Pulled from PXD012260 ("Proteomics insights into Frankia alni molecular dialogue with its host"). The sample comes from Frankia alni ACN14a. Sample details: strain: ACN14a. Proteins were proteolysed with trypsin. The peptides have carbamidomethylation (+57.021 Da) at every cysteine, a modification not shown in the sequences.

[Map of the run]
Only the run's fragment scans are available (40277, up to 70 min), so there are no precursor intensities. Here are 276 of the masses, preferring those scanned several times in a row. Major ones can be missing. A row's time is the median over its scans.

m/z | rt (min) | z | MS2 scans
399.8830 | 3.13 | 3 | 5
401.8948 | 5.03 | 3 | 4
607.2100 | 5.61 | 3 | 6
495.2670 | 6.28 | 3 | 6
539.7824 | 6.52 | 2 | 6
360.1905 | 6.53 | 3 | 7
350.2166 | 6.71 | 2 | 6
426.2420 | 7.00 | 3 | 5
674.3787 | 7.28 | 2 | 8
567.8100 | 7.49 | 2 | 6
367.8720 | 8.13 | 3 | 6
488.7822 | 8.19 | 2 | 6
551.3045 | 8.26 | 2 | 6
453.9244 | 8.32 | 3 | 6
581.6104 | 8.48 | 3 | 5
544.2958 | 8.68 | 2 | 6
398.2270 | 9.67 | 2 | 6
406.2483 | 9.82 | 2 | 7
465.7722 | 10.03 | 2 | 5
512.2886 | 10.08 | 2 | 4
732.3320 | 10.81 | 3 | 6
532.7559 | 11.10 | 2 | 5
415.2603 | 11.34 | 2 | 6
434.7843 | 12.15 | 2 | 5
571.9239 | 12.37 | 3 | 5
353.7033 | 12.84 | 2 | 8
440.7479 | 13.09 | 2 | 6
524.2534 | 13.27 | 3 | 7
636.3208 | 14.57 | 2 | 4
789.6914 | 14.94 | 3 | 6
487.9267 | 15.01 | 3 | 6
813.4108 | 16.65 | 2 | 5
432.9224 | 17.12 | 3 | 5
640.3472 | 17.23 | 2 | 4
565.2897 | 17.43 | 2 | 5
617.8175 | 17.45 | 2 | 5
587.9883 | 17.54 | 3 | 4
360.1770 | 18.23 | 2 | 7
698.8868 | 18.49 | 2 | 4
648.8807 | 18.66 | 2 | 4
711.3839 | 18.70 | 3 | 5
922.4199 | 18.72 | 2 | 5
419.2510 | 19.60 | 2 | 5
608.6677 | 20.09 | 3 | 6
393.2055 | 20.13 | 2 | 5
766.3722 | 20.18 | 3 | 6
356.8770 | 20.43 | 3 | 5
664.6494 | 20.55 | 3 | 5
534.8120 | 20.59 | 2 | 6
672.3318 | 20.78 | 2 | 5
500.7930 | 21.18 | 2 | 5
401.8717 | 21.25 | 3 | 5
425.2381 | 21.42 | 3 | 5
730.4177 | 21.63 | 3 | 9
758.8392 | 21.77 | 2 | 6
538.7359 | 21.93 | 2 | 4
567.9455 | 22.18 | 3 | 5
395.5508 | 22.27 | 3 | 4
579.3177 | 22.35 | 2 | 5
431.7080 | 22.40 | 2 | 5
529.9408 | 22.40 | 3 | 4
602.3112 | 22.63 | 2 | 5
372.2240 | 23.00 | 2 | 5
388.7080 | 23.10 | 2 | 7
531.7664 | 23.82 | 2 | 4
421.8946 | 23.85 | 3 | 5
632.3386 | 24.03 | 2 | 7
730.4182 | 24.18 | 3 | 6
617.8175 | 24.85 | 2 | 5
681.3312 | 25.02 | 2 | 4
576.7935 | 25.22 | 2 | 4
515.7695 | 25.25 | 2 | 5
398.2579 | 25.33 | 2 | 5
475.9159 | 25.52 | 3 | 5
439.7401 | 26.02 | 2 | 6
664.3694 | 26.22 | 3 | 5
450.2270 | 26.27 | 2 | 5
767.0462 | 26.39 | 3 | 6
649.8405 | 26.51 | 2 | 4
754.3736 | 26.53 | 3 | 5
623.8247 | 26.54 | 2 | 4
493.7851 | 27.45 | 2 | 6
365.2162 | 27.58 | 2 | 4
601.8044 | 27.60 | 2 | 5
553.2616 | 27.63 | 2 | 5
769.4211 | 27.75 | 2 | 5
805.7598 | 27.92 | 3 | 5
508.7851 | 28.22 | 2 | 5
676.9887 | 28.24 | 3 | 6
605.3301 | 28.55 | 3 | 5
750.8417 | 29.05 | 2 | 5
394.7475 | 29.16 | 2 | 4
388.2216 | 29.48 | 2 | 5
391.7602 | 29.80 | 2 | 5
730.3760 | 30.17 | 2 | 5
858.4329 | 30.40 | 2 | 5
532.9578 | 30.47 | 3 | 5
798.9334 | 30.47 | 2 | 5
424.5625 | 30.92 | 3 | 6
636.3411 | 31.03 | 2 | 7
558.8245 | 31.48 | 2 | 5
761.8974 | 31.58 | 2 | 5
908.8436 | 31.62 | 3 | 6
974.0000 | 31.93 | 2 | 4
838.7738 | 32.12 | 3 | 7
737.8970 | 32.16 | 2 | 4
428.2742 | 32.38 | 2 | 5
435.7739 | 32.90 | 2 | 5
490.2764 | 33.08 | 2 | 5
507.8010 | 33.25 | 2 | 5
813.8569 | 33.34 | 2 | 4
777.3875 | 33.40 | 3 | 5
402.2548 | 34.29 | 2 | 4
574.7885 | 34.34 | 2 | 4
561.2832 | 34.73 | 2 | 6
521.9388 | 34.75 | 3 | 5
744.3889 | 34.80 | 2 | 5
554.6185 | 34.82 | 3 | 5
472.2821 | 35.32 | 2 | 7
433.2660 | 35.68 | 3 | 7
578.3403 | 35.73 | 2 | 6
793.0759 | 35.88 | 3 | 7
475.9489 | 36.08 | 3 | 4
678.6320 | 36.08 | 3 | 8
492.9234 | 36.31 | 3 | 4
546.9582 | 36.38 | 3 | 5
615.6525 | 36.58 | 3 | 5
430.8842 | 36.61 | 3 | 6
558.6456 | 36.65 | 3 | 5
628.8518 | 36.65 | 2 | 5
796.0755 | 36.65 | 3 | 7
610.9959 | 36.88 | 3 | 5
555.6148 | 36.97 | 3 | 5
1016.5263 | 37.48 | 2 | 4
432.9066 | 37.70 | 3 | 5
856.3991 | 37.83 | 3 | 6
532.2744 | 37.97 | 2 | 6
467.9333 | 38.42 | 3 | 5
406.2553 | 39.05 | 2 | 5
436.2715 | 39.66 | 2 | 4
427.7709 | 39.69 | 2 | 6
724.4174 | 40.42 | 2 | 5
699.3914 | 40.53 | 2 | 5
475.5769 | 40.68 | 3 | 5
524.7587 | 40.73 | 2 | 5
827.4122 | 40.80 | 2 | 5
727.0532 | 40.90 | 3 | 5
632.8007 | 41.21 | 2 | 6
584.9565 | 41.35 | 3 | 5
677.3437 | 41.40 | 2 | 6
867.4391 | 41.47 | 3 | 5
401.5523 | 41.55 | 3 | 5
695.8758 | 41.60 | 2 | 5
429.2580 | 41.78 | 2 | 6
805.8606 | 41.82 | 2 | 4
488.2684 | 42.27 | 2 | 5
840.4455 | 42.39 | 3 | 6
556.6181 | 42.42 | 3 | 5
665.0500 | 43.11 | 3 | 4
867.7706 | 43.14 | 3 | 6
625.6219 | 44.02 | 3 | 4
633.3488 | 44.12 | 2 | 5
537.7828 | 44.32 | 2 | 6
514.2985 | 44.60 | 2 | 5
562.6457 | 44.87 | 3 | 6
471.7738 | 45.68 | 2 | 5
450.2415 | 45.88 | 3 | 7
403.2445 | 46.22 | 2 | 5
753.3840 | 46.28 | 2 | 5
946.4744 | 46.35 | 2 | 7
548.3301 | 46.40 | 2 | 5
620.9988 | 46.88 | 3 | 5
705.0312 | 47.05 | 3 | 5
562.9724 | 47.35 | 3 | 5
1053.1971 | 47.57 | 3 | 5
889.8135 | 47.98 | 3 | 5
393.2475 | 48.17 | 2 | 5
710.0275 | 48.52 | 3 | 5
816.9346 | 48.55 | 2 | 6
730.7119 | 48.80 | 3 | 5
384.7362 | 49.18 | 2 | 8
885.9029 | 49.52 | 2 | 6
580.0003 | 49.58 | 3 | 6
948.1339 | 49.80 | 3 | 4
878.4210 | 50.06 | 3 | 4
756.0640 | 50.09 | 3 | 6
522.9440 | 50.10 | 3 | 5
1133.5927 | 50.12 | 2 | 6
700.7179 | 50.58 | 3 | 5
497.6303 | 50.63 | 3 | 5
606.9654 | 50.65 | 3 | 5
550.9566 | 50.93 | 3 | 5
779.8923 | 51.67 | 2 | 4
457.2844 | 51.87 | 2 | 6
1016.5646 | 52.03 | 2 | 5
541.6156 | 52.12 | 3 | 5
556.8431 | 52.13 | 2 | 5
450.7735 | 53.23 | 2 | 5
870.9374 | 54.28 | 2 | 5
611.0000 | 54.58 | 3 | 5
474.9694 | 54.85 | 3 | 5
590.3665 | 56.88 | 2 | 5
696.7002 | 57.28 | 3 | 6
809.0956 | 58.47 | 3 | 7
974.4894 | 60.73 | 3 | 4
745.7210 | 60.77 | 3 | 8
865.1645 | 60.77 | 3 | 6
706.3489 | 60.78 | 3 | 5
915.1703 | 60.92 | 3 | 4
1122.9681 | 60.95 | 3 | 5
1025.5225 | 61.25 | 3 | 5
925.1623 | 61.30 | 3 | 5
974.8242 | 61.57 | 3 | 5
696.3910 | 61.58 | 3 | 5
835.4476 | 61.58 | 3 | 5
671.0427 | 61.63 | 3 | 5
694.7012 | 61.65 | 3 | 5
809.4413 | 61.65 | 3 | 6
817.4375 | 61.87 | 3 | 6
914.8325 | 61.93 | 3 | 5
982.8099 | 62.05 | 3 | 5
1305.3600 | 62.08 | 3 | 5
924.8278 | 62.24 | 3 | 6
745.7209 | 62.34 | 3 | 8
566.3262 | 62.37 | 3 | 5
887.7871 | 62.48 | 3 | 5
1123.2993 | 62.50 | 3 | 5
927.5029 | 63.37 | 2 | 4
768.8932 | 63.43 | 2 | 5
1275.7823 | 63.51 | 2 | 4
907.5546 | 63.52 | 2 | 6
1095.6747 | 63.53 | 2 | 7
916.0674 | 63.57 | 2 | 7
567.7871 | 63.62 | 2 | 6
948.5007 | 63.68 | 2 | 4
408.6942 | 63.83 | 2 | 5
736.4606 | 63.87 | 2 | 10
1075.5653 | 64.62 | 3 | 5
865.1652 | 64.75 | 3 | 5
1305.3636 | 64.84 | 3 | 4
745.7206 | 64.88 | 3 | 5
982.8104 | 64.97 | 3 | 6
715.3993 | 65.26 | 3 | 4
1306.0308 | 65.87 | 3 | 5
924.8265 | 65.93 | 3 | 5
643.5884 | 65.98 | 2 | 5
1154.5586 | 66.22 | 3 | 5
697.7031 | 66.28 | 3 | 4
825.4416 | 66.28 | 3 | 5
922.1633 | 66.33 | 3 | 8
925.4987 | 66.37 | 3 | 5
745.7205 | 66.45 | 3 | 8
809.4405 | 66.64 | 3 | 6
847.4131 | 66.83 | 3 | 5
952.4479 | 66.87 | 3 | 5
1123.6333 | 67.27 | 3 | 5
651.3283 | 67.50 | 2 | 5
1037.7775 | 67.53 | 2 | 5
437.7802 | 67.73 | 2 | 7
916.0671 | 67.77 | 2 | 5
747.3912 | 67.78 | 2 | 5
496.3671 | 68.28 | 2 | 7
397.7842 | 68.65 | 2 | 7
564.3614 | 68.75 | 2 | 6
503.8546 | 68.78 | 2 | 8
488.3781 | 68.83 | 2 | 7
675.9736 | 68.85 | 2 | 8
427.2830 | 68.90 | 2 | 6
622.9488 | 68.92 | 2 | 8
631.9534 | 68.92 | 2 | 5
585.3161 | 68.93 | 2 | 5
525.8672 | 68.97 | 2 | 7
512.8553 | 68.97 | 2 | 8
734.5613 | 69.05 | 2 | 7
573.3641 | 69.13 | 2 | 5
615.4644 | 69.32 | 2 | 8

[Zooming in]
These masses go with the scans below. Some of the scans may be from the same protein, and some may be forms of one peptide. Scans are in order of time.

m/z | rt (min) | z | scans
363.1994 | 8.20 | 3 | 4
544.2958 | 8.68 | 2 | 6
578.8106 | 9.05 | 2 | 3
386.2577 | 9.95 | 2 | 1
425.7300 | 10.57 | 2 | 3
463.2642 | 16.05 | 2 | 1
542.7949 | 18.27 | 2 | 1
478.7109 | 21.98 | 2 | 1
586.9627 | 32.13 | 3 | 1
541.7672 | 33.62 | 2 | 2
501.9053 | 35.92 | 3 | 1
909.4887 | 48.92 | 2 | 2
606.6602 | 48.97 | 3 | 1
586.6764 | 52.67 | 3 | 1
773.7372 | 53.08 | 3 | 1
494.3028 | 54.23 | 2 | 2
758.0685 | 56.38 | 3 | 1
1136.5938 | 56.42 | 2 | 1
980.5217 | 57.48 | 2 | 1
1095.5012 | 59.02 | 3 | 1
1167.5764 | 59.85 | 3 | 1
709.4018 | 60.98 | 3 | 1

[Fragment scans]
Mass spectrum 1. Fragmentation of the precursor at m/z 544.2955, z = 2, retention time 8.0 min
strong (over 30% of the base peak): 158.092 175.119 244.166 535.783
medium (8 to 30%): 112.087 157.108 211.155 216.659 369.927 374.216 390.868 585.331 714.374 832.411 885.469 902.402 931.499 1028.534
ID: RVVTEEQAR [high]
Protein: Threonine--tRNA ligase (thrS, Q0RFD7)
Fragment matches: precursor-NH3^2+ = 535.783 | y1 = 175.119 | y1-NH3 = 158.092 | y1-H2O = 157.108 | b6 = 714.374 | y7 = 832.411 | y3 = 374.216 | y8 = 931.499 | imm(R-NH3) = 112.087 | b5 = 585.331

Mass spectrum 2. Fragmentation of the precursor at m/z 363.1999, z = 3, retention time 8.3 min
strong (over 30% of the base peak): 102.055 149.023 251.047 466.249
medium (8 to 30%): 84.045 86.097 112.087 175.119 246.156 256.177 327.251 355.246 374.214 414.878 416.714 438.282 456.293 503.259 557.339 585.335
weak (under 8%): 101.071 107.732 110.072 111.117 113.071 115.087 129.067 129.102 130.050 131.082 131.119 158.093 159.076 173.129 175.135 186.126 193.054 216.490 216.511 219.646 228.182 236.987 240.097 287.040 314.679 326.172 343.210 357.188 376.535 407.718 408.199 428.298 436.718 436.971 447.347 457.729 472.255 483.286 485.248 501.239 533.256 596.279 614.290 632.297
Same neutral mass as scan 1, in a different charge state and at about the same time. Shared peaks include that scan's b5, y1 and y3.
ID: RVVTEEQAR [high]
Protein: Threonine--tRNA ligase (thrS, Q0RFD7)
Fragment matches: y8^2+ = 466.249 | imm(E) = 102.055 | y1 = 175.119 | y7^2+ = 416.714 | b3 = 355.246 | b2 = 256.177 | imm(E-H2O) = 84.045 | y3 = 374.214 | b4-H2O = 438.282 | y2 = 246.156 | y4 = 503.259 | b5 = 585.335 | b4 = 456.293 | a3 = 327.251 | imm(R-NH3) = 112.087 | a5 = 557.339 | y4-H2O = 485.248 | a2 = 228.182 | y1-NH3 = 158.093 | y3-NH3 = 357.188 | y5 = 632.297 | y5-H2O = 614.290 | imm(Q) = 101.071 | y7-NH3^2+ = 408.199 | a4 = 428.298 | y8-NH3^2+ = 457.729 | b4-H2O^2+ = 219.646

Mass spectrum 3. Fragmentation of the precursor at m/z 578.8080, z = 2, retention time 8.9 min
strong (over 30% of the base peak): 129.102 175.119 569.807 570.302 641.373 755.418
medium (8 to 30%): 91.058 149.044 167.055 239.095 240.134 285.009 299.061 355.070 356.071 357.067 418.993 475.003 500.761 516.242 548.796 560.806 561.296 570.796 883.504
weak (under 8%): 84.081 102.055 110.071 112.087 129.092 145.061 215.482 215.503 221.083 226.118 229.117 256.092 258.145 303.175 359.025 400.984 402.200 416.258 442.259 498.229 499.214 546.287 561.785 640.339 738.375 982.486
ID: GSEKNPQLQR [high]
Protein: Threonine--tRNA ligase (thrS, Q0RFD7)
Fragment matches: y5 = 641.373 | y6 = 755.418 | y1 = 175.119 | precursor-NH3^2+ = 570.302 | precursor-H2O^2+ = 569.807 | EK-H2O internal = 240.134 | b5 = 516.242 | y7 = 883.504 | b5-NH3 = 499.214 | y7^2+ = 442.259 | y2 = 303.175 | imm(K-NH3) = 84.081 | b3-H2O = 256.092 | b5-H2O = 498.229 | b9 = 982.486 | PQ internal = 226.118 | y3 = 416.258 | EK internal = 258.145 | imm(E) = 102.055 | b4 = 402.200 | y6-NH3 = 738.375 | imm(R-NH3) = 112.087 | b2 = 145.061

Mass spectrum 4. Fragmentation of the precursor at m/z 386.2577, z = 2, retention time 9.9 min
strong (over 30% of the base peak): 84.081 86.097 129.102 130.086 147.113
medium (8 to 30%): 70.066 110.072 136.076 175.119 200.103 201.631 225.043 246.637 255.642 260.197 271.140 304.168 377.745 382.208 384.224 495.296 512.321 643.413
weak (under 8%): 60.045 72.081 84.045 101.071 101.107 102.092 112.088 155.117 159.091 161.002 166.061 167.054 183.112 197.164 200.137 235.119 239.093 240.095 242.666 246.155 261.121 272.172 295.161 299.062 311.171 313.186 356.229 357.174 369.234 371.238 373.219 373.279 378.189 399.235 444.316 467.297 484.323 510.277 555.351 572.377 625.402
ID: KAQAIIK [high]
Protein: Threonine--tRNA ligase (thrS, Q0RFD7)
Fragment matches: imm(K-NH3) = 84.081 | y1-H2O = 129.102 | y1 = 147.113 | imm(L/I) = 86.097 | y1-NH3 = 130.086 | precursor-NH3^2+ = 377.745 | b5 = 512.321 | y6 = 643.413 | y2 = 260.197 | AQA internal = 271.140 | b4-NH3 = 382.208 | AQAI internal = 384.224 | b5-NH3 = 495.296 | QAI internal = 313.186 | a5 = 484.323 | y4 = 444.316 | b4 = 399.235 | b2-NH3 = 183.112 | y5 = 572.377 | a1 = 101.107 | y3 = 373.279 | y5-NH3 = 555.351 | b3-NH3 = 311.171 | a4 = 371.238 | imm(Q-NH3) = 84.045 | b6 = 625.402 | imm(Q) = 101.071 | b2 = 200.137

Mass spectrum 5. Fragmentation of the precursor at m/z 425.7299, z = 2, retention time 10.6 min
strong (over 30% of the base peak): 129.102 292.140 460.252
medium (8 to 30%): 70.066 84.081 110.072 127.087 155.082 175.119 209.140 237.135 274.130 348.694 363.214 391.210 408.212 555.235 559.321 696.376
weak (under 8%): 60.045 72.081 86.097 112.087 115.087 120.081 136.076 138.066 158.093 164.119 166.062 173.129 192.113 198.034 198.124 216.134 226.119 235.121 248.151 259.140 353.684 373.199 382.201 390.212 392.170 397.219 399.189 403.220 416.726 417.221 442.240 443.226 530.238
ID: GPHVPSTR [high]
Protein: Threonine--tRNA ligase (thrS, Q0RFD7)
Fragment matches: y4 = 460.252 | b3 = 292.140 | y5 = 559.321 | imm(H) = 110.072 | HV-CO internal = 209.140 | b3-H2O = 274.130 | HV internal = 237.135 | a2 = 127.087 | a4 = 363.214 | y1 = 175.119 | y6^2+ = 348.694 | imm(P) = 70.066 | b4 = 391.210 | y6 = 696.376 | b2 = 155.082 | y4-NH3 = 443.226 | PH internal = 235.121 | y7^2+ = 397.219 | y4-H2O = 442.240 | precursor-NH3^2+ = 417.221 | y1-NH3 = 158.093 | imm(R-NH3) = 112.087 | b4-H2O = 373.199 | imm(V) = 72.081 | precursor-H2O^2+ = 416.726 | imm(S) = 60.045 | y2-NH3 = 259.140

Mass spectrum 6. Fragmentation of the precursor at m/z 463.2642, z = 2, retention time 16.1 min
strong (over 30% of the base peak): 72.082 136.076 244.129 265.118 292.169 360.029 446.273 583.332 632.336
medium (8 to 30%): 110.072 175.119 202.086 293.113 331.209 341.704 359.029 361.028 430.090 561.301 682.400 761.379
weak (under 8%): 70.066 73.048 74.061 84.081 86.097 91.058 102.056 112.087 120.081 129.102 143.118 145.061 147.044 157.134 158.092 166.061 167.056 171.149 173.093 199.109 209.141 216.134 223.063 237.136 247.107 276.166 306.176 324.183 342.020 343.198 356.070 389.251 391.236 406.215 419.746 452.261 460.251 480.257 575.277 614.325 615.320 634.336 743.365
ID: SGVVHGLTR [high]
Protein: Threonine--tRNA ligase (thrS, Q0RFD7)
Fragment matches: y5^2+ = 292.169 | y5 = 583.332 | y4 = 446.273 | imm(V) = 72.082 | b3 = 244.129 | imm(H) = 110.072 | y6^2+ = 341.704 | y1 = 175.119 | y6 = 682.400 | imm(L/I) = 86.097 | y8^2+ = 419.746 | VH internal = 237.136 | y1-NH3 = 158.092 | a5 = 452.261 | b2 = 145.061 | b5 = 480.257 | b4 = 343.198 | y7^2+ = 391.236 | a3 = 216.134 | y2 = 276.166 | VH-CO internal = 209.141 | y3 = 389.251 | imm(R-NH3) = 112.087 | imm(T) = 74.061
Another precursor seems to contribute: YEATEGVR (2+), giving b2 = 293.113 | y3 = 331.209 | y4 = 460.251 | y5 = 561.301 | y6 = 632.336 | y7 = 761.379

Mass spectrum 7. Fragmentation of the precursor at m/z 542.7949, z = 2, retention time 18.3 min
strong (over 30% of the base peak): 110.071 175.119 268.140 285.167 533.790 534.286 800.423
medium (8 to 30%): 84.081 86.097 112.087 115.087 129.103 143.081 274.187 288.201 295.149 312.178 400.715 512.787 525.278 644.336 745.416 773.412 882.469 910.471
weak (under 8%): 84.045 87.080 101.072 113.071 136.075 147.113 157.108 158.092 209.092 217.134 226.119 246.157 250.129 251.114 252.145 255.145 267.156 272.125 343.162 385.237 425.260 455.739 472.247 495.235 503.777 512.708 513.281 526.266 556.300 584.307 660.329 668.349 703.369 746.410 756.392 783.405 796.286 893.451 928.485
ID: QRPFMIHR [high]
Protein: Threonine--tRNA ligase (thrS, Q0RFD7)
Fragment matches: y1 = 175.119 | y6 = 800.423 | precursor-NH3^2+ = 534.286 | b2-NH3 = 268.140 | precursor-H2O^2+ = 533.790 | imm(H) = 110.071 | b2 = 285.167 | b6 = 773.412 | b7 = 910.471 | y6^2+ = 400.715 | imm(R-NH3) = 112.087 | imm(L/I) = 86.097 | a6 = 745.416 | y2 = 312.178 | y2-NH3 = 295.149 | y1-NH3 = 158.092 | y4 = 556.300 | b5 = 660.329 | y1-H2O = 157.108 | y5 = 703.369 | a1 = 101.072 | y3 = 425.260 | b2-H2O = 267.156 | imm(Q-NH3) = 84.045 | b7^2+ = 455.739 | b7-NH3 = 893.451 | b6-NH3 = 756.392

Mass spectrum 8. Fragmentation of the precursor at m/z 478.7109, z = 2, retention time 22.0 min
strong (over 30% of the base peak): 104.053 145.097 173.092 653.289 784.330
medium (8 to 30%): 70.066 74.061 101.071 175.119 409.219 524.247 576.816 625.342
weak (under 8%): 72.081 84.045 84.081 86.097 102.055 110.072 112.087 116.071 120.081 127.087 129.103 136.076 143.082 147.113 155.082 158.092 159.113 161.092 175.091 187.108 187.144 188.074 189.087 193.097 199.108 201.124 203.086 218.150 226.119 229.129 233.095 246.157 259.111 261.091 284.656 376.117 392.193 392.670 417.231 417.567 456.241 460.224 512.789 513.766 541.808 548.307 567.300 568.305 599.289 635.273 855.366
ID: TAMEDYAR [high]
Protein: Threonine--tRNA ligase (thrS, Q0RFD7)
Fragment matches: a2 = 145.097 | b2 = 173.092 | y6 = 784.330 | y5 = 653.289 | imm(M) = 104.053 | y4 = 524.247 | y3 = 409.219 | y1 = 175.119 | a1 = 74.061 | imm(Y) = 136.076 | ME internal = 261.091 | ME-CO internal = 233.095 | AM-CO internal = 175.091 | y7 = 855.366 | y5-H2O = 635.273 | imm(E-H2O) = 84.045 | b2-H2O = 155.082 | MED internal = 376.117 | y6^2+ = 392.670 | y1-NH3 = 158.092 | y2 = 246.157 | imm(E) = 102.055 | AM internal = 203.086 | imm(R-NH3) = 112.087 | y2-NH3 = 229.129 | y3-NH3 = 392.193

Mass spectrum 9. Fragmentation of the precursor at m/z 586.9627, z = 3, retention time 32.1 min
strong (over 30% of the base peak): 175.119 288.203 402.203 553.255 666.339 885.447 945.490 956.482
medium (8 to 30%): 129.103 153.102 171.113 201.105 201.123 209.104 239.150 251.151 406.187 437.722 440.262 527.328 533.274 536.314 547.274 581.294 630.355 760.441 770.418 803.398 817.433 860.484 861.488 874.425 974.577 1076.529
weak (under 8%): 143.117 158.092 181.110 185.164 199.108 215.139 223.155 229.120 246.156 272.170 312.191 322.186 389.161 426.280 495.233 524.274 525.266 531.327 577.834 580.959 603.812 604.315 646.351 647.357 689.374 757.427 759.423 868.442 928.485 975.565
ID: VRGLTQDDAHLFCAR [high]
Protein: Threonine--tRNA ligase (thrS, Q0RFD7)
Fragment matches: y5 = 666.339 | b8 = 885.447 | y4 = 553.255 | b9 = 956.482 | y6^2+ = 402.203 | y1 = 175.119 | b10^2+ = 547.274 | y6 = 803.398 | AH internal = 209.104 | b7 = 770.418 | y7^2+ = 437.722 | GL internal = 171.113 | y3 = 406.187 | b2-NH3 = 239.150 | precursor-H2O^3+ isotope = 581.294 | HL internal = 251.151 | b5 = 527.328 | y8^2+ = 495.233 | LT internal = 215.139 | HL-CO internal = 223.155 | AH-CO internal = 181.110 | a9 = 928.485 | y2 = 246.156 | y1-NH3 = 158.092 | GL-CO internal = 143.117 | precursor-H2O^3+ = 580.959 | b4 = 426.280 | AHL internal = 322.186 | b11^2+ isotope = 604.315 | y3-NH3 = 389.161 | b11^2+ = 603.812

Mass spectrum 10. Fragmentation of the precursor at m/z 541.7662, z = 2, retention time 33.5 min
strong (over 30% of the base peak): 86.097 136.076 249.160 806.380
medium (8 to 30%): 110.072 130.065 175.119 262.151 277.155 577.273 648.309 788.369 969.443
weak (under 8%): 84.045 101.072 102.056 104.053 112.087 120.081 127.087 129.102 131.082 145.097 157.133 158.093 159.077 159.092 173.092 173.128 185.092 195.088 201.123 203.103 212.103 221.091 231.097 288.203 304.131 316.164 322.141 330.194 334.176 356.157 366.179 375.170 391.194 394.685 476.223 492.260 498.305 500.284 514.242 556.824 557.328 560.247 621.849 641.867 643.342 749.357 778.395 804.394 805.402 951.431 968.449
ID: IYGTAWESR [high]
Protein: Threonine--tRNA ligase (thrS, Q0RFD7)
Fragment matches: imm(L/I) = 86.097 | y7 = 806.380 | imm(Y) = 136.076 | a2 = 249.160 | y8 = 969.443 | y1 = 175.119 | y2 = 262.151 | y5 = 648.309 | y4 = 577.273 | b2 = 277.155 | y7-H2O = 788.369 | y6 = 749.357 | y3 = 391.194 | imm(W) = 159.092 | TA internal = 173.092 | TA-CO internal = 145.097 | y1-NH3 = 158.093 | y8-H2O = 951.431 | YG internal = 221.091 | b3 = 334.176 | GT internal = 159.077 | y7-H2O^2+ = 394.685 | YGT-H2O internal = 304.131 | imm(R-NH3) = 112.087 | y8-H2O^2+ = 476.223 | y6-H2O^2+ = 366.179 | imm(E) = 102.056 | imm(E-H2O) = 84.045 | YGT internal = 322.141 | y4-NH3 = 560.247 | b3-H2O = 316.164 | GT-CO internal = 131.082

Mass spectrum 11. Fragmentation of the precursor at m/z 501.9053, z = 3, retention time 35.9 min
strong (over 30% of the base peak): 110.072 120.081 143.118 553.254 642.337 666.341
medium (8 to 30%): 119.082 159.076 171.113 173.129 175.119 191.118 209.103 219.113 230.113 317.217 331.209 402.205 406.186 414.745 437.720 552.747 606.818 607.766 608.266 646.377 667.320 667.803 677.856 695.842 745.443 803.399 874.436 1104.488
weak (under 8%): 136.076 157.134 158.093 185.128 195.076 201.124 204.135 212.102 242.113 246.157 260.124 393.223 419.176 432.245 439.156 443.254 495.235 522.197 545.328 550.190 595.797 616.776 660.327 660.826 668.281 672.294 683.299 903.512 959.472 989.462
Against scan 9, the neutral mass is about 255.17 Da lighter. Recurring here: that scan's y2, y3, y4, y5, y6, y6^2+, y7^2+ and y8^2+. Moved by the same mass: that scan's b4 to 171.113 (b2 here).
ID: GLTQDDAHLFCAR [high]
Protein: Threonine--tRNA ligase (thrS, Q0RFD7)
Fragment matches: a2 = 143.118 | y4 = 553.254 | imm(F) = 120.081 | y5 = 666.341 | imm(H) = 110.072 | y10-NH3^2+ = 608.266 | b2 = 171.113 | y6 = 803.399 | y1 = 175.119 | y9^2+ = 552.747 | y6^2+ = 402.205 | y3 = 406.186 | y9 = 1104.488 | y7^2+ = 437.720 | y10-H2O^2+ = 607.766 | TQ internal = 230.113 | y7 = 874.436 | AH internal = 209.103 | y8^2+ = 495.235 | y10^2+ = 616.776 | y8 = 989.462 | DDAH internal = 439.156 | b7-H2O = 683.299 | TQ-H2O internal = 212.102 | y1-NH3 = 158.093 | y2 = 246.157
Another precursor seems to contribute: TGTVTLDIGK (2+), giving b2 = 159.076 | y2 = 204.135 | b3 = 260.124 | y3 = 317.217 | y4 = 432.245 | y5 = 545.328 | y6 = 646.377 | y7 = 745.443 | y9 = 903.512

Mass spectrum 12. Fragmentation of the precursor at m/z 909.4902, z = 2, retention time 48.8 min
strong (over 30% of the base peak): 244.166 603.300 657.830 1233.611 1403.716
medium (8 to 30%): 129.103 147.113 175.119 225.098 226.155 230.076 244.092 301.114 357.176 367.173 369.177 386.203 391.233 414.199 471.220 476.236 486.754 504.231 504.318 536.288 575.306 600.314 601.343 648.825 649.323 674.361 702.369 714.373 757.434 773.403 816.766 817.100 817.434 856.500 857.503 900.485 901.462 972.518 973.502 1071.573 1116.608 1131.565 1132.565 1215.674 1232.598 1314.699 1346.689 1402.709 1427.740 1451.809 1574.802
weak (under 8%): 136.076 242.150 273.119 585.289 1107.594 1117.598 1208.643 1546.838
ID: HSAAHVVAQAVQDLFPK [high]
Protein: Threonine--tRNA ligase (thrS, Q0RFD7)
Fragment matches: y2 = 244.166 | b13^2+ = 657.830 | b6 = 603.300 | b7 = 702.369 | b15 = 1574.802 | y11 = 1215.674 | b5 = 504.231 | y1-H2O = 129.103 | y3 = 391.233 | b10^2+ = 486.754 | b4 = 367.173 | y2-H2O = 226.155 | b2 = 225.098 | b11 = 1071.573 | b14 = 1427.740 | y10 = 1116.608 | y1 = 147.113 | a5 = 476.236 | precursor-H2O^2+ = 900.485 | b8 = 773.403 | a6 = 575.306 | b14^2+ = 714.373 | y13 = 1451.809 | y4 = 504.318 | b9 = 901.462 | b11^2+ = 536.288 | b13-NH3^2+ = 649.323 | AVQD internal = 414.199 | b12^2+ = 600.314 | QD internal = 244.092 | QDL internal = 357.176 | b13-H2O^2+ = 648.825 | b6-H2O = 585.289

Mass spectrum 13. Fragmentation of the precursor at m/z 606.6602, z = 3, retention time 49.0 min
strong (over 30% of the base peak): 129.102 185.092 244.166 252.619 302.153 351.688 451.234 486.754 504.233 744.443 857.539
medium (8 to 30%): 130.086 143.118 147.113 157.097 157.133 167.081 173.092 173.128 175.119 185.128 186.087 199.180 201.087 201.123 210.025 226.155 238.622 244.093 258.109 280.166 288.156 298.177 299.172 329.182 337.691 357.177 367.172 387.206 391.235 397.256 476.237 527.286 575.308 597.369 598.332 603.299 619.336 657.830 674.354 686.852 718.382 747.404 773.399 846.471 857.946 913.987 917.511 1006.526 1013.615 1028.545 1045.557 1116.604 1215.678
Same neutral mass as scan 12, in a different charge state and at about the same time. The peaks in common include that scan's b8, b10^2+, b13^2+, y1, y2, y3, y10 and y11.
ID: HSAAHVVAQAVQDLFPK [high]
Protein: Threonine--tRNA ligase (thrS, Q0RFD7)
Fragment matches: b5^2+ = 252.619 | b6^2+ = 302.153 | b5 = 504.233 | y2 = 244.166 | b7^2+ = 351.688 | y1-H2O = 129.102 | b10^2+ = 486.754 | b9^2+ = 451.234 | b8^2+ = 387.206 | b6 = 603.299 | y1 = 147.113 | VAQ internal = 299.172 | b4 = 367.172 | y8 = 917.511 | y10 = 1116.604 | y7 = 846.471 | y3 = 391.235 | QDL internal = 357.177 | a5 = 476.237 | y6 = 747.404 | b13^2+ = 657.830 | b8 = 773.399 | y1-NH3 = 130.086 | y2-H2O = 226.155 | QD internal = 244.093 | y11 = 1215.678 | a6 = 575.308 | b11-H2O^2+ = 527.286 | y9-NH3 = 1028.545

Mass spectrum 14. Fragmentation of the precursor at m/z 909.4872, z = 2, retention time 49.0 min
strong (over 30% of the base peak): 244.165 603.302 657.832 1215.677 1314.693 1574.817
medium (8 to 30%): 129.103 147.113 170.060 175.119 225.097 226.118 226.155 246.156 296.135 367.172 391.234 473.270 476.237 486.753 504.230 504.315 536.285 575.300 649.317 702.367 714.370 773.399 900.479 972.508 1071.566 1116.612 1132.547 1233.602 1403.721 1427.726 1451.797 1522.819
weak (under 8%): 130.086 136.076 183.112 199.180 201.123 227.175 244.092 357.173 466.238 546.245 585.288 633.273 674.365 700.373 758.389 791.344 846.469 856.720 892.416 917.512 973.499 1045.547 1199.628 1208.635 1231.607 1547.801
The same neutral mass as scan 13, in a different charge state and at about the same time. Recurring here: that scan's b13^2+, y1, y2, y3, y7, y8, y10 and y11.
ID: HSAAHVVAQAVQDLFPK [high]
Protein: Threonine--tRNA ligase (thrS, Q0RFD7)
Fragment matches: y2 = 244.165 | b13^2+ = 657.832 | b6 = 603.302 | y11 = 1215.677 | b15 = 1574.817 | y1-H2O = 129.103 | b7 = 702.367 | b5 = 504.230 | b4 = 367.172 | y2-H2O = 226.155 | b10 = 972.508 | y3 = 391.234 | b10^2+ = 486.753 | y10 = 1116.612 | b14 = 1427.726 | b11 = 1071.566 | precursor-H2O^2+ = 900.479 | y1 = 147.113 | b14^2+ = 714.370 | b2 = 225.097 | a6 = 575.300 | b11^2+ = 536.285 | a5 = 476.237 | y13 = 1451.797 | y4 = 504.315 | b13-NH3^2+ = 649.317 | b8 = 773.399 | b3 = 296.135 | y14 = 1522.819 | b12 = 1199.628 | y1-NH3 = 130.086 | b6-H2O = 585.288 | QD internal = 244.092 | y9 = 1045.547 | y8 = 917.512 | QDL internal = 357.173 | y7 = 846.469

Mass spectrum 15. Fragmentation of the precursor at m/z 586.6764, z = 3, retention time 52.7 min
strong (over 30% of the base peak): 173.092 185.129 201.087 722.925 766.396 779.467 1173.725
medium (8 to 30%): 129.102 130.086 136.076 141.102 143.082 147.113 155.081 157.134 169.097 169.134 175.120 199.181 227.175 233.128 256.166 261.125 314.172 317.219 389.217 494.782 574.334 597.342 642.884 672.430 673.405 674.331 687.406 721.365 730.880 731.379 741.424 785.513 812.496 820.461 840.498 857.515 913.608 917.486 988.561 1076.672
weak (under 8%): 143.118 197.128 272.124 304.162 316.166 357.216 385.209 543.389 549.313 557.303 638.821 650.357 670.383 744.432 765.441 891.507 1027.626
ID: AELAAEPYKIELIGLK [fairly high]
Protein: Threonine--tRNA ligase (thrS, Q0RFD7)
Fragment matches: a2 = 173.092 | b2 = 201.087 | y10 = 1173.725 | y13^2+ = 722.925 | y14^2+ = 779.467 | LA internal = 185.129 | LI-CO internal = 199.181 | y1-H2O = 129.102 | y7 = 785.513 | y1 = 147.113 | LA-CO internal = 157.134 | y3 = 317.219 | y8 = 913.608 | LAA internal = 256.166 | y11-H2O^2+ = 642.884 | y12^2+ = 687.406 | y6 = 672.430 | b3 = 314.172 | AA internal = 143.082 | PY-CO internal = 233.128 | LI internal = 227.175 | y1-NH3 = 130.086 | PYK internal = 389.217 | imm(Y) = 136.076 | PY internal = 261.125 | y9 = 1076.672 | PYKIEL internal = 744.432 | AAE internal = 272.124 | a4 = 357.216 | y5 = 543.389 | b4 = 385.209

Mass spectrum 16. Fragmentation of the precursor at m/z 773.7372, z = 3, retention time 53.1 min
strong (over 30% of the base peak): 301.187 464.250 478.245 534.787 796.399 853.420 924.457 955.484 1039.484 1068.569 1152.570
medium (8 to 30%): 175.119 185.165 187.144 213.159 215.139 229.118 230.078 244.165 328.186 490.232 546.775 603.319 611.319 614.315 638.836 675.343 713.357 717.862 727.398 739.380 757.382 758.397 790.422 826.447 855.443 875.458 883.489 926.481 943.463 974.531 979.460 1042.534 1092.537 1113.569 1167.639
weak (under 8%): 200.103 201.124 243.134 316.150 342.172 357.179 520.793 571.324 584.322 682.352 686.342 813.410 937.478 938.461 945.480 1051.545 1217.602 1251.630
ID: AAAQKQDLELVLDAGGGAFYGPK [high]
Protein: Threonine--tRNA ligase (thrS, Q0RFD7)
Fragment matches: y9 = 853.420 | b9 = 955.484 | y11 = 1039.484 | y10 = 924.457 | b10 = 1068.569 | y8 = 796.399 | y12 = 1152.570 | y3 = 301.187 | y4 = 464.250 | b10^2+ = 534.787 | b9^2+ = 478.245 | b8 = 826.447 | y7 = 739.380 | LV-CO internal = 185.165 | y5 = 611.319 | LE-CO internal = 215.139 | DL internal = 229.118 | b11 = 1167.639 | y2 = 244.165 | LV internal = 213.159 | VLD internal = 328.186 | b7 = 713.357 | b9-NH3 = 938.461 | b11^2+ = 584.322 | b10-NH3 = 1051.545 | y6 = 682.352 | DL-CO internal = 201.124 | AQ internal = 200.103 | y13 = 1251.630 | LE internal = 243.134 | b7^2+ = 357.179 | b9-H2O = 937.478

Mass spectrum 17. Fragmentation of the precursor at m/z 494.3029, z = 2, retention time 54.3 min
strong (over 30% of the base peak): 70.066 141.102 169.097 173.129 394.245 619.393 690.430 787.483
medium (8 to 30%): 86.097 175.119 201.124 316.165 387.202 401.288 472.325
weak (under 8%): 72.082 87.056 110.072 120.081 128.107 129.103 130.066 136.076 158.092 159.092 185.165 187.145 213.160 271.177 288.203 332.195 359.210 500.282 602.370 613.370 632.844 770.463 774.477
ID: SIPAFAILR [high]
Protein: Threonine--tRNA ligase (thrS, Q0RFD7)
Fragment matches: a2 = 173.129 | y5 = 619.393 | y7 = 787.483 | imm(P) = 70.066 | y7^2+ = 394.245 | PA internal = 169.097 | y6 = 690.430 | PA-CO internal = 141.102 | imm(L/I) = 86.097 | y4 = 472.325 | y1 = 175.119 | b2 = 201.124 | PAF internal = 316.165 | y3 = 401.288 | PAFA internal = 387.202 | imm(F) = 120.081 | y2 = 288.203 | y2-NH3 = 271.177 | FAI internal = 332.195 | y7-NH3 = 770.463 | y1-NH3 = 158.092 | PAFAIL internal = 613.370 | y5-NH3 = 602.370

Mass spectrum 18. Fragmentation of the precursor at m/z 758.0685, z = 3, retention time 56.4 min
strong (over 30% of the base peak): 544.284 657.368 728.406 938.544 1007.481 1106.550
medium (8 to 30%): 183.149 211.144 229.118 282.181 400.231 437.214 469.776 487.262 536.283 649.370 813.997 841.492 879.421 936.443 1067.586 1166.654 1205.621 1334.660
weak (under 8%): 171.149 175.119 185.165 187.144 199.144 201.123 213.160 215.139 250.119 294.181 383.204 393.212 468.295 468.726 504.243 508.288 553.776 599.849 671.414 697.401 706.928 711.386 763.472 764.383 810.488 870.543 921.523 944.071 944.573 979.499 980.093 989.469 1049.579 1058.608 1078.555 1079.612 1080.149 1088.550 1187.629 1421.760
ID: DLAHVLDDGAVVEPIAIGSPAGR [high]
Protein: Threonine--tRNA ligase (thrS, Q0RFD7)
Fragment matches: y10 = 938.544 | b10 = 1007.481 | y6 = 544.284 | b11 = 1106.550 | y8 = 728.406 | y7 = 657.368 | PI-CO internal = 183.149 | y11 = 1067.586 | b5 = 536.283 | PIA internal = 282.181 | b13 = 1334.660 | b9 = 936.443 | PI internal = 211.144 | y10^2+ = 469.776 | y4 = 400.231 | b4 = 437.214 | y5 = 487.262 | y9 = 841.492 | b12 = 1205.621 | y12 = 1166.654 | b6 = 649.370 | b8 = 879.421 | b2 = 229.118 | VL-CO internal = 185.165 | b10^2+ = 504.243 | y1 = 175.119 | a11 = 1078.555 | b11^2+ = 553.776 | y4-NH3 = 383.204 | VL internal = 213.160 | y8-NH3 = 711.386 | y10-NH3 = 921.523 | y11-H2O = 1049.579 | a2 = 201.123 | b10-H2O = 989.469 | VV internal = 199.144 | VV-CO internal = 171.149 | b9^2+ = 468.726 | a5 = 508.288

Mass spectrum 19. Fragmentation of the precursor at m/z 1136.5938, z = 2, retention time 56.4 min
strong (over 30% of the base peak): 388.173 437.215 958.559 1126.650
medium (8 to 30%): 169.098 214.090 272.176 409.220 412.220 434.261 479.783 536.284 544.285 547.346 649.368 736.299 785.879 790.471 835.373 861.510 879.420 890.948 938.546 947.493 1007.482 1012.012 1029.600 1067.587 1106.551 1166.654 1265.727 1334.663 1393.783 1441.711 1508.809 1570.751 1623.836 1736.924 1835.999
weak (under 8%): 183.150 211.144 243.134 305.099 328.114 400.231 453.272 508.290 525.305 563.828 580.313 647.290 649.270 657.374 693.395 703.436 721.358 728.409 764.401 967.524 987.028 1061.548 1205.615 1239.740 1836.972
Same neutral mass as scan 18, in a different charge state and at about the same time. Shared peaks include that scan's b13, y4, y6, y7, y8, y10, y11 and y12.
ID: DLAHVLDDGAVVEPIAIGSPAGR [fairly high]
Protein: Threonine--tRNA ligase (thrS, Q0RFD7)
Fragment matches: b4 = 437.215 | b5 = 536.284 | y18 = 1736.924 | y10 = 938.546 | y12 = 1166.654 | y15 = 1393.783 | y17 = 1623.836 | y11 = 1067.587 | y13 = 1265.727 | y6 = 544.285 | b10 = 1007.482 | b11 = 1106.551 | y16 = 1508.809 | y19 = 1835.999 | b13 = 1334.663 | b6 = 649.368 | a4 = 409.220 | b8 = 879.420 | a5 = 508.290 | b7 = 764.401 | b12 = 1205.615 | y8 = 728.409 | y20^2+ = 987.028 | y4 = 400.231 | y7 = 657.374

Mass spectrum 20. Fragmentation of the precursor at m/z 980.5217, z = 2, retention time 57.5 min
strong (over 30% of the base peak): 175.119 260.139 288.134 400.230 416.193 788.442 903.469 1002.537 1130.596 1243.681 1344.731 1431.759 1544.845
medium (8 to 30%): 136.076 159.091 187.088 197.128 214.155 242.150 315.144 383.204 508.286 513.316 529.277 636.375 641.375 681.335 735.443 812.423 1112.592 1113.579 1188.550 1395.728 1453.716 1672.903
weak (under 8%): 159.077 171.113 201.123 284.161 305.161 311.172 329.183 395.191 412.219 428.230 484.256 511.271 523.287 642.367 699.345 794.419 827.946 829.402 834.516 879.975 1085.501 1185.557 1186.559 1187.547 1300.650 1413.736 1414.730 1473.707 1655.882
ID: TWQLSTIQVDFQLPQR [high]
Protein: Threonine--tRNA ligase (thrS, Q0RFD7)
Fragment matches: y9 = 1130.596 | y12 = 1431.759 | y3 = 400.230 | b2 = 288.134 | y6 = 788.442 | y7 = 903.469 | y11 = 1344.731 | b3 = 416.193 | y10 = 1243.681 | y13 = 1544.845 | y8 = 1002.537 | a2 = 260.139 | y1 = 175.119 | y4 = 513.316 | b4 = 529.277 | imm(W) = 159.091 | WQ internal = 315.144 | y9-NH3 = 1113.579 | QL internal = 242.150 | y3-NH3 = 383.204 | y5 = 641.375 | QL-CO internal = 214.155 | y14 = 1672.903 | y9-H2O = 1112.592 | b7-H2O = 812.423 | QLS-H2O internal = 311.172 | y12-NH3 = 1414.730 | b6-H2O = 699.345 | LS internal = 201.123 | QLS internal = 329.183 | y14-H2O^2+ = 827.946 | y14-NH3 = 1655.882 | WQL internal = 428.230 | b4-H2O = 511.271

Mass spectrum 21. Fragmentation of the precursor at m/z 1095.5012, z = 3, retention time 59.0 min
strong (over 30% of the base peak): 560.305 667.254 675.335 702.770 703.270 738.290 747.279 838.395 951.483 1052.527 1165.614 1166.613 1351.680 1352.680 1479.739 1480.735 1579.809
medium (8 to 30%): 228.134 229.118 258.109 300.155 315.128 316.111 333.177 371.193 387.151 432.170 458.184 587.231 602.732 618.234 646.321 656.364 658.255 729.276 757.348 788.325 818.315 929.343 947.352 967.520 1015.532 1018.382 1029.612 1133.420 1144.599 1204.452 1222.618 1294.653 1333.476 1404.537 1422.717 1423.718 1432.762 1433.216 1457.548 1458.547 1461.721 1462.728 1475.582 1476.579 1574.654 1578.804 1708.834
ID: SSAGEDAEAEADAEAAVEVGAGELTIYDNLDAK isolated at M+3 [high]
Protein: Threonine--tRNA ligase (thrS, Q0RFD7)
Fragment matches: y7 = 838.395 | y9 = 1052.527 | y14 isotope = 1480.735 | y12 isotope = 1352.680 | y12 = 1351.680 | y14 = 1479.739 | y8 = 951.483 | y6 = 675.335 | y10 isotope = 1166.613 | y10 = 1165.614 | y5 = 560.305 | b8 = 747.279 | y15 isotope = 1579.809 | b16 isotope = 1476.579 | y13 isotope = 1423.718 | VE internal = 229.118 | DAEA internal = 387.151 | y3 = 333.177 | b12 = 1133.420 | b9 = 818.315 | b10 = 947.352 | b16 = 1475.582 | y13 = 1422.717 | y11 = 1294.653 | b13 = 1204.452 | b11 = 1018.382 | AVE internal = 300.155 | b8-H2O = 729.276 | b15 = 1404.537 | y15 = 1578.804 | b7 = 618.234 | y14-NH3 = 1462.728 | AGE internal = 258.109 | GAGE internal = 315.128 | b16-H2O isotope = 1458.547 | b5 = 432.170 | EAAV internal = 371.193 | y14-H2O = 1461.721 | NL internal = 228.134 | b10-H2O = 929.343 | b17 = 1574.654 | b16-H2O = 1457.548

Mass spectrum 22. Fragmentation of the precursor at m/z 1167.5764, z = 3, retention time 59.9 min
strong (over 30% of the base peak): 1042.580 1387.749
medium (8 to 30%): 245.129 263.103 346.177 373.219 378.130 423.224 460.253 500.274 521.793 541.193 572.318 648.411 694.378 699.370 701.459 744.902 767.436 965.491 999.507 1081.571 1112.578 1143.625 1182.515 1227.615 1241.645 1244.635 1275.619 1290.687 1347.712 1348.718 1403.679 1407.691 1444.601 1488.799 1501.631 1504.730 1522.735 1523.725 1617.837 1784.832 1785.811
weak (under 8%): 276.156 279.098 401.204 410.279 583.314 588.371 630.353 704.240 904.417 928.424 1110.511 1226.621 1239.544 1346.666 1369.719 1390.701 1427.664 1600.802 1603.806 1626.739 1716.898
ID: LGIGPPIDNGFYYDFDVETPFTPEDLKAIEK [high]
Protein: Threonine--tRNA ligase (thrS, Q0RFD7)
Fragment matches: y12 = 1387.749 | y9 = 1042.580 | y13 = 1488.799 | y10 = 1143.625 | y12^2+ = 694.378 | b14-H2O = 1504.730 | TPF internal = 346.177 | y14 = 1617.837 | y6 = 701.459 | b12 = 1244.635 | y21-NH3^2+ = 1275.619 | y11 = 1290.687 | y26-NH3^2+ = 1523.725 | b11 = 1081.571 | YDFD internal = 541.193 | PF internal = 245.129 | y13^2+ = 744.902 | b16 = 1784.832 | DFD internal = 378.130 | b14 = 1522.735 | b7 = 648.411 | y10^2+ = 572.318 | PPID internal = 423.224 | DF internal = 263.103 | y9^2+ = 521.793 | b12-NH3 = 1227.615 | b13 = 1407.691 | y2 = 276.156 | y5 = 588.371 | YD internal = 279.098 | y14-NH3 = 1600.802 | b12-H2O = 1226.621 | y15 = 1716.898 | PEDLK internal = 583.314

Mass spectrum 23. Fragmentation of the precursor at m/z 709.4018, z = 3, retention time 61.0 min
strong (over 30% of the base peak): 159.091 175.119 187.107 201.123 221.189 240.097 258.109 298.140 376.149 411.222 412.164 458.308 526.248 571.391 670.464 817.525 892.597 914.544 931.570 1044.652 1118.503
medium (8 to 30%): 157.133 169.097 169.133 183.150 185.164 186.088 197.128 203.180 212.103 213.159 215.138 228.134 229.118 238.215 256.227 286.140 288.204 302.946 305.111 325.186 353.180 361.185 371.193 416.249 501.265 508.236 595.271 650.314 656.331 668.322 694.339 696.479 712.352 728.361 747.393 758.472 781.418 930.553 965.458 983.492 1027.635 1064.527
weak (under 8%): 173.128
ID: EQLPAELDSVLNFVLGLLR [high]
Protein: Threonine--tRNA ligase (thrS, Q0RFD7)
Fragment matches: y8 = 931.570 | y4 = 458.308 | y5 = 571.391 | y1 = 175.119 | y9 = 1044.652 | y6 = 670.464 | LD-CO internal = 201.123 | b2 = 258.109 | y7 = 817.525 | PAE internal = 298.140 | PAELD internal = 526.248 | SV internal = 187.107 | y8-NH3 = 914.544 | b2-H2O = 240.097 | LPAE internal = 411.222 | LN internal = 228.134 | LD internal = 229.118 | VL-CO internal = 185.164 | b3-H2O = 353.180 | b6 = 668.322 | y9-NH3 = 1027.635 | b3 = 371.193 | b6-H2O = 650.314 | PA internal = 169.097 | VL internal = 213.159 | y2 = 288.204 | b9-H2O = 965.458 | b7 = 781.418 | b10-H2O = 1064.527 | NFV internal = 361.185

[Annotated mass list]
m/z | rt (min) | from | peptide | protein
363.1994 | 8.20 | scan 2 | RVVTEEQAR | thrS
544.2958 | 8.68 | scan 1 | RVVTEEQAR | thrS
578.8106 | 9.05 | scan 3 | GSEKNPQLQR | thrS
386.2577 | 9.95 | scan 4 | KAQAIIK | thrS
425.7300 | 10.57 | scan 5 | GPHVPSTR | thrS
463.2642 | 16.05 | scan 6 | SGVVHGLTR | thrS
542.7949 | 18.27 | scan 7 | QRPFMIHR | thrS
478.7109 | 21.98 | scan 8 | TAMEDYAR | thrS
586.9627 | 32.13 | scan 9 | VRGLTQDDAHLFCAR | thrS
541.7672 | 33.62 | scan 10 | IYGTAWESR | thrS
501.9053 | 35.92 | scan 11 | GLTQDDAHLFCAR | thrS
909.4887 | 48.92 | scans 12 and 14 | HSAAHVVAQAVQDLFPK | thrS
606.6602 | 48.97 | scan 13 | HSAAHVVAQAVQDLFPK | thrS
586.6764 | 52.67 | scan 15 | AELAAEPYKIELIGLK | thrS
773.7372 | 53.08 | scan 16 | AAAQKQDLELVLDAGGGAFYGPK | thrS
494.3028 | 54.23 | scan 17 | SIPAFAILR | thrS
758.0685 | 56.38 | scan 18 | DLAHVLDDGAVVEPIAIGSPAGR | thrS
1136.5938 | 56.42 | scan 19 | DLAHVLDDGAVVEPIAIGSPAGR | thrS
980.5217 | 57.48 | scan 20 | TWQLSTIQVDFQLPQR | thrS
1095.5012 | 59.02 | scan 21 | SSAGEDAEAEADAEAAVEVGAGELTIYDNLDAK isolated at M+3 | thrS
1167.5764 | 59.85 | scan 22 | LGIGPPIDNGFYYDFDVETPFTPEDLKAIEK | thrS
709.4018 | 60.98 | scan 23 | EQLPAELDSVLNFVLGLLR | thrS

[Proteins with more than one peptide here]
- Scans 1, 2, 3, 4, 5, 6, 7, 8, 9, 10, 11, 12, 13, 14, 15, 16, 17, 18, 19, 20, 21, 22 and 23: 19 peptides of Threonine--tRNA ligase (thrS, Q0RFD7). These scans cover residues 74-96, 101-117, 120-157, 165-222, 234-250, 258-276, 326-333, 420-462, 497-519, 531-546 and 559-566 of its 692 residues.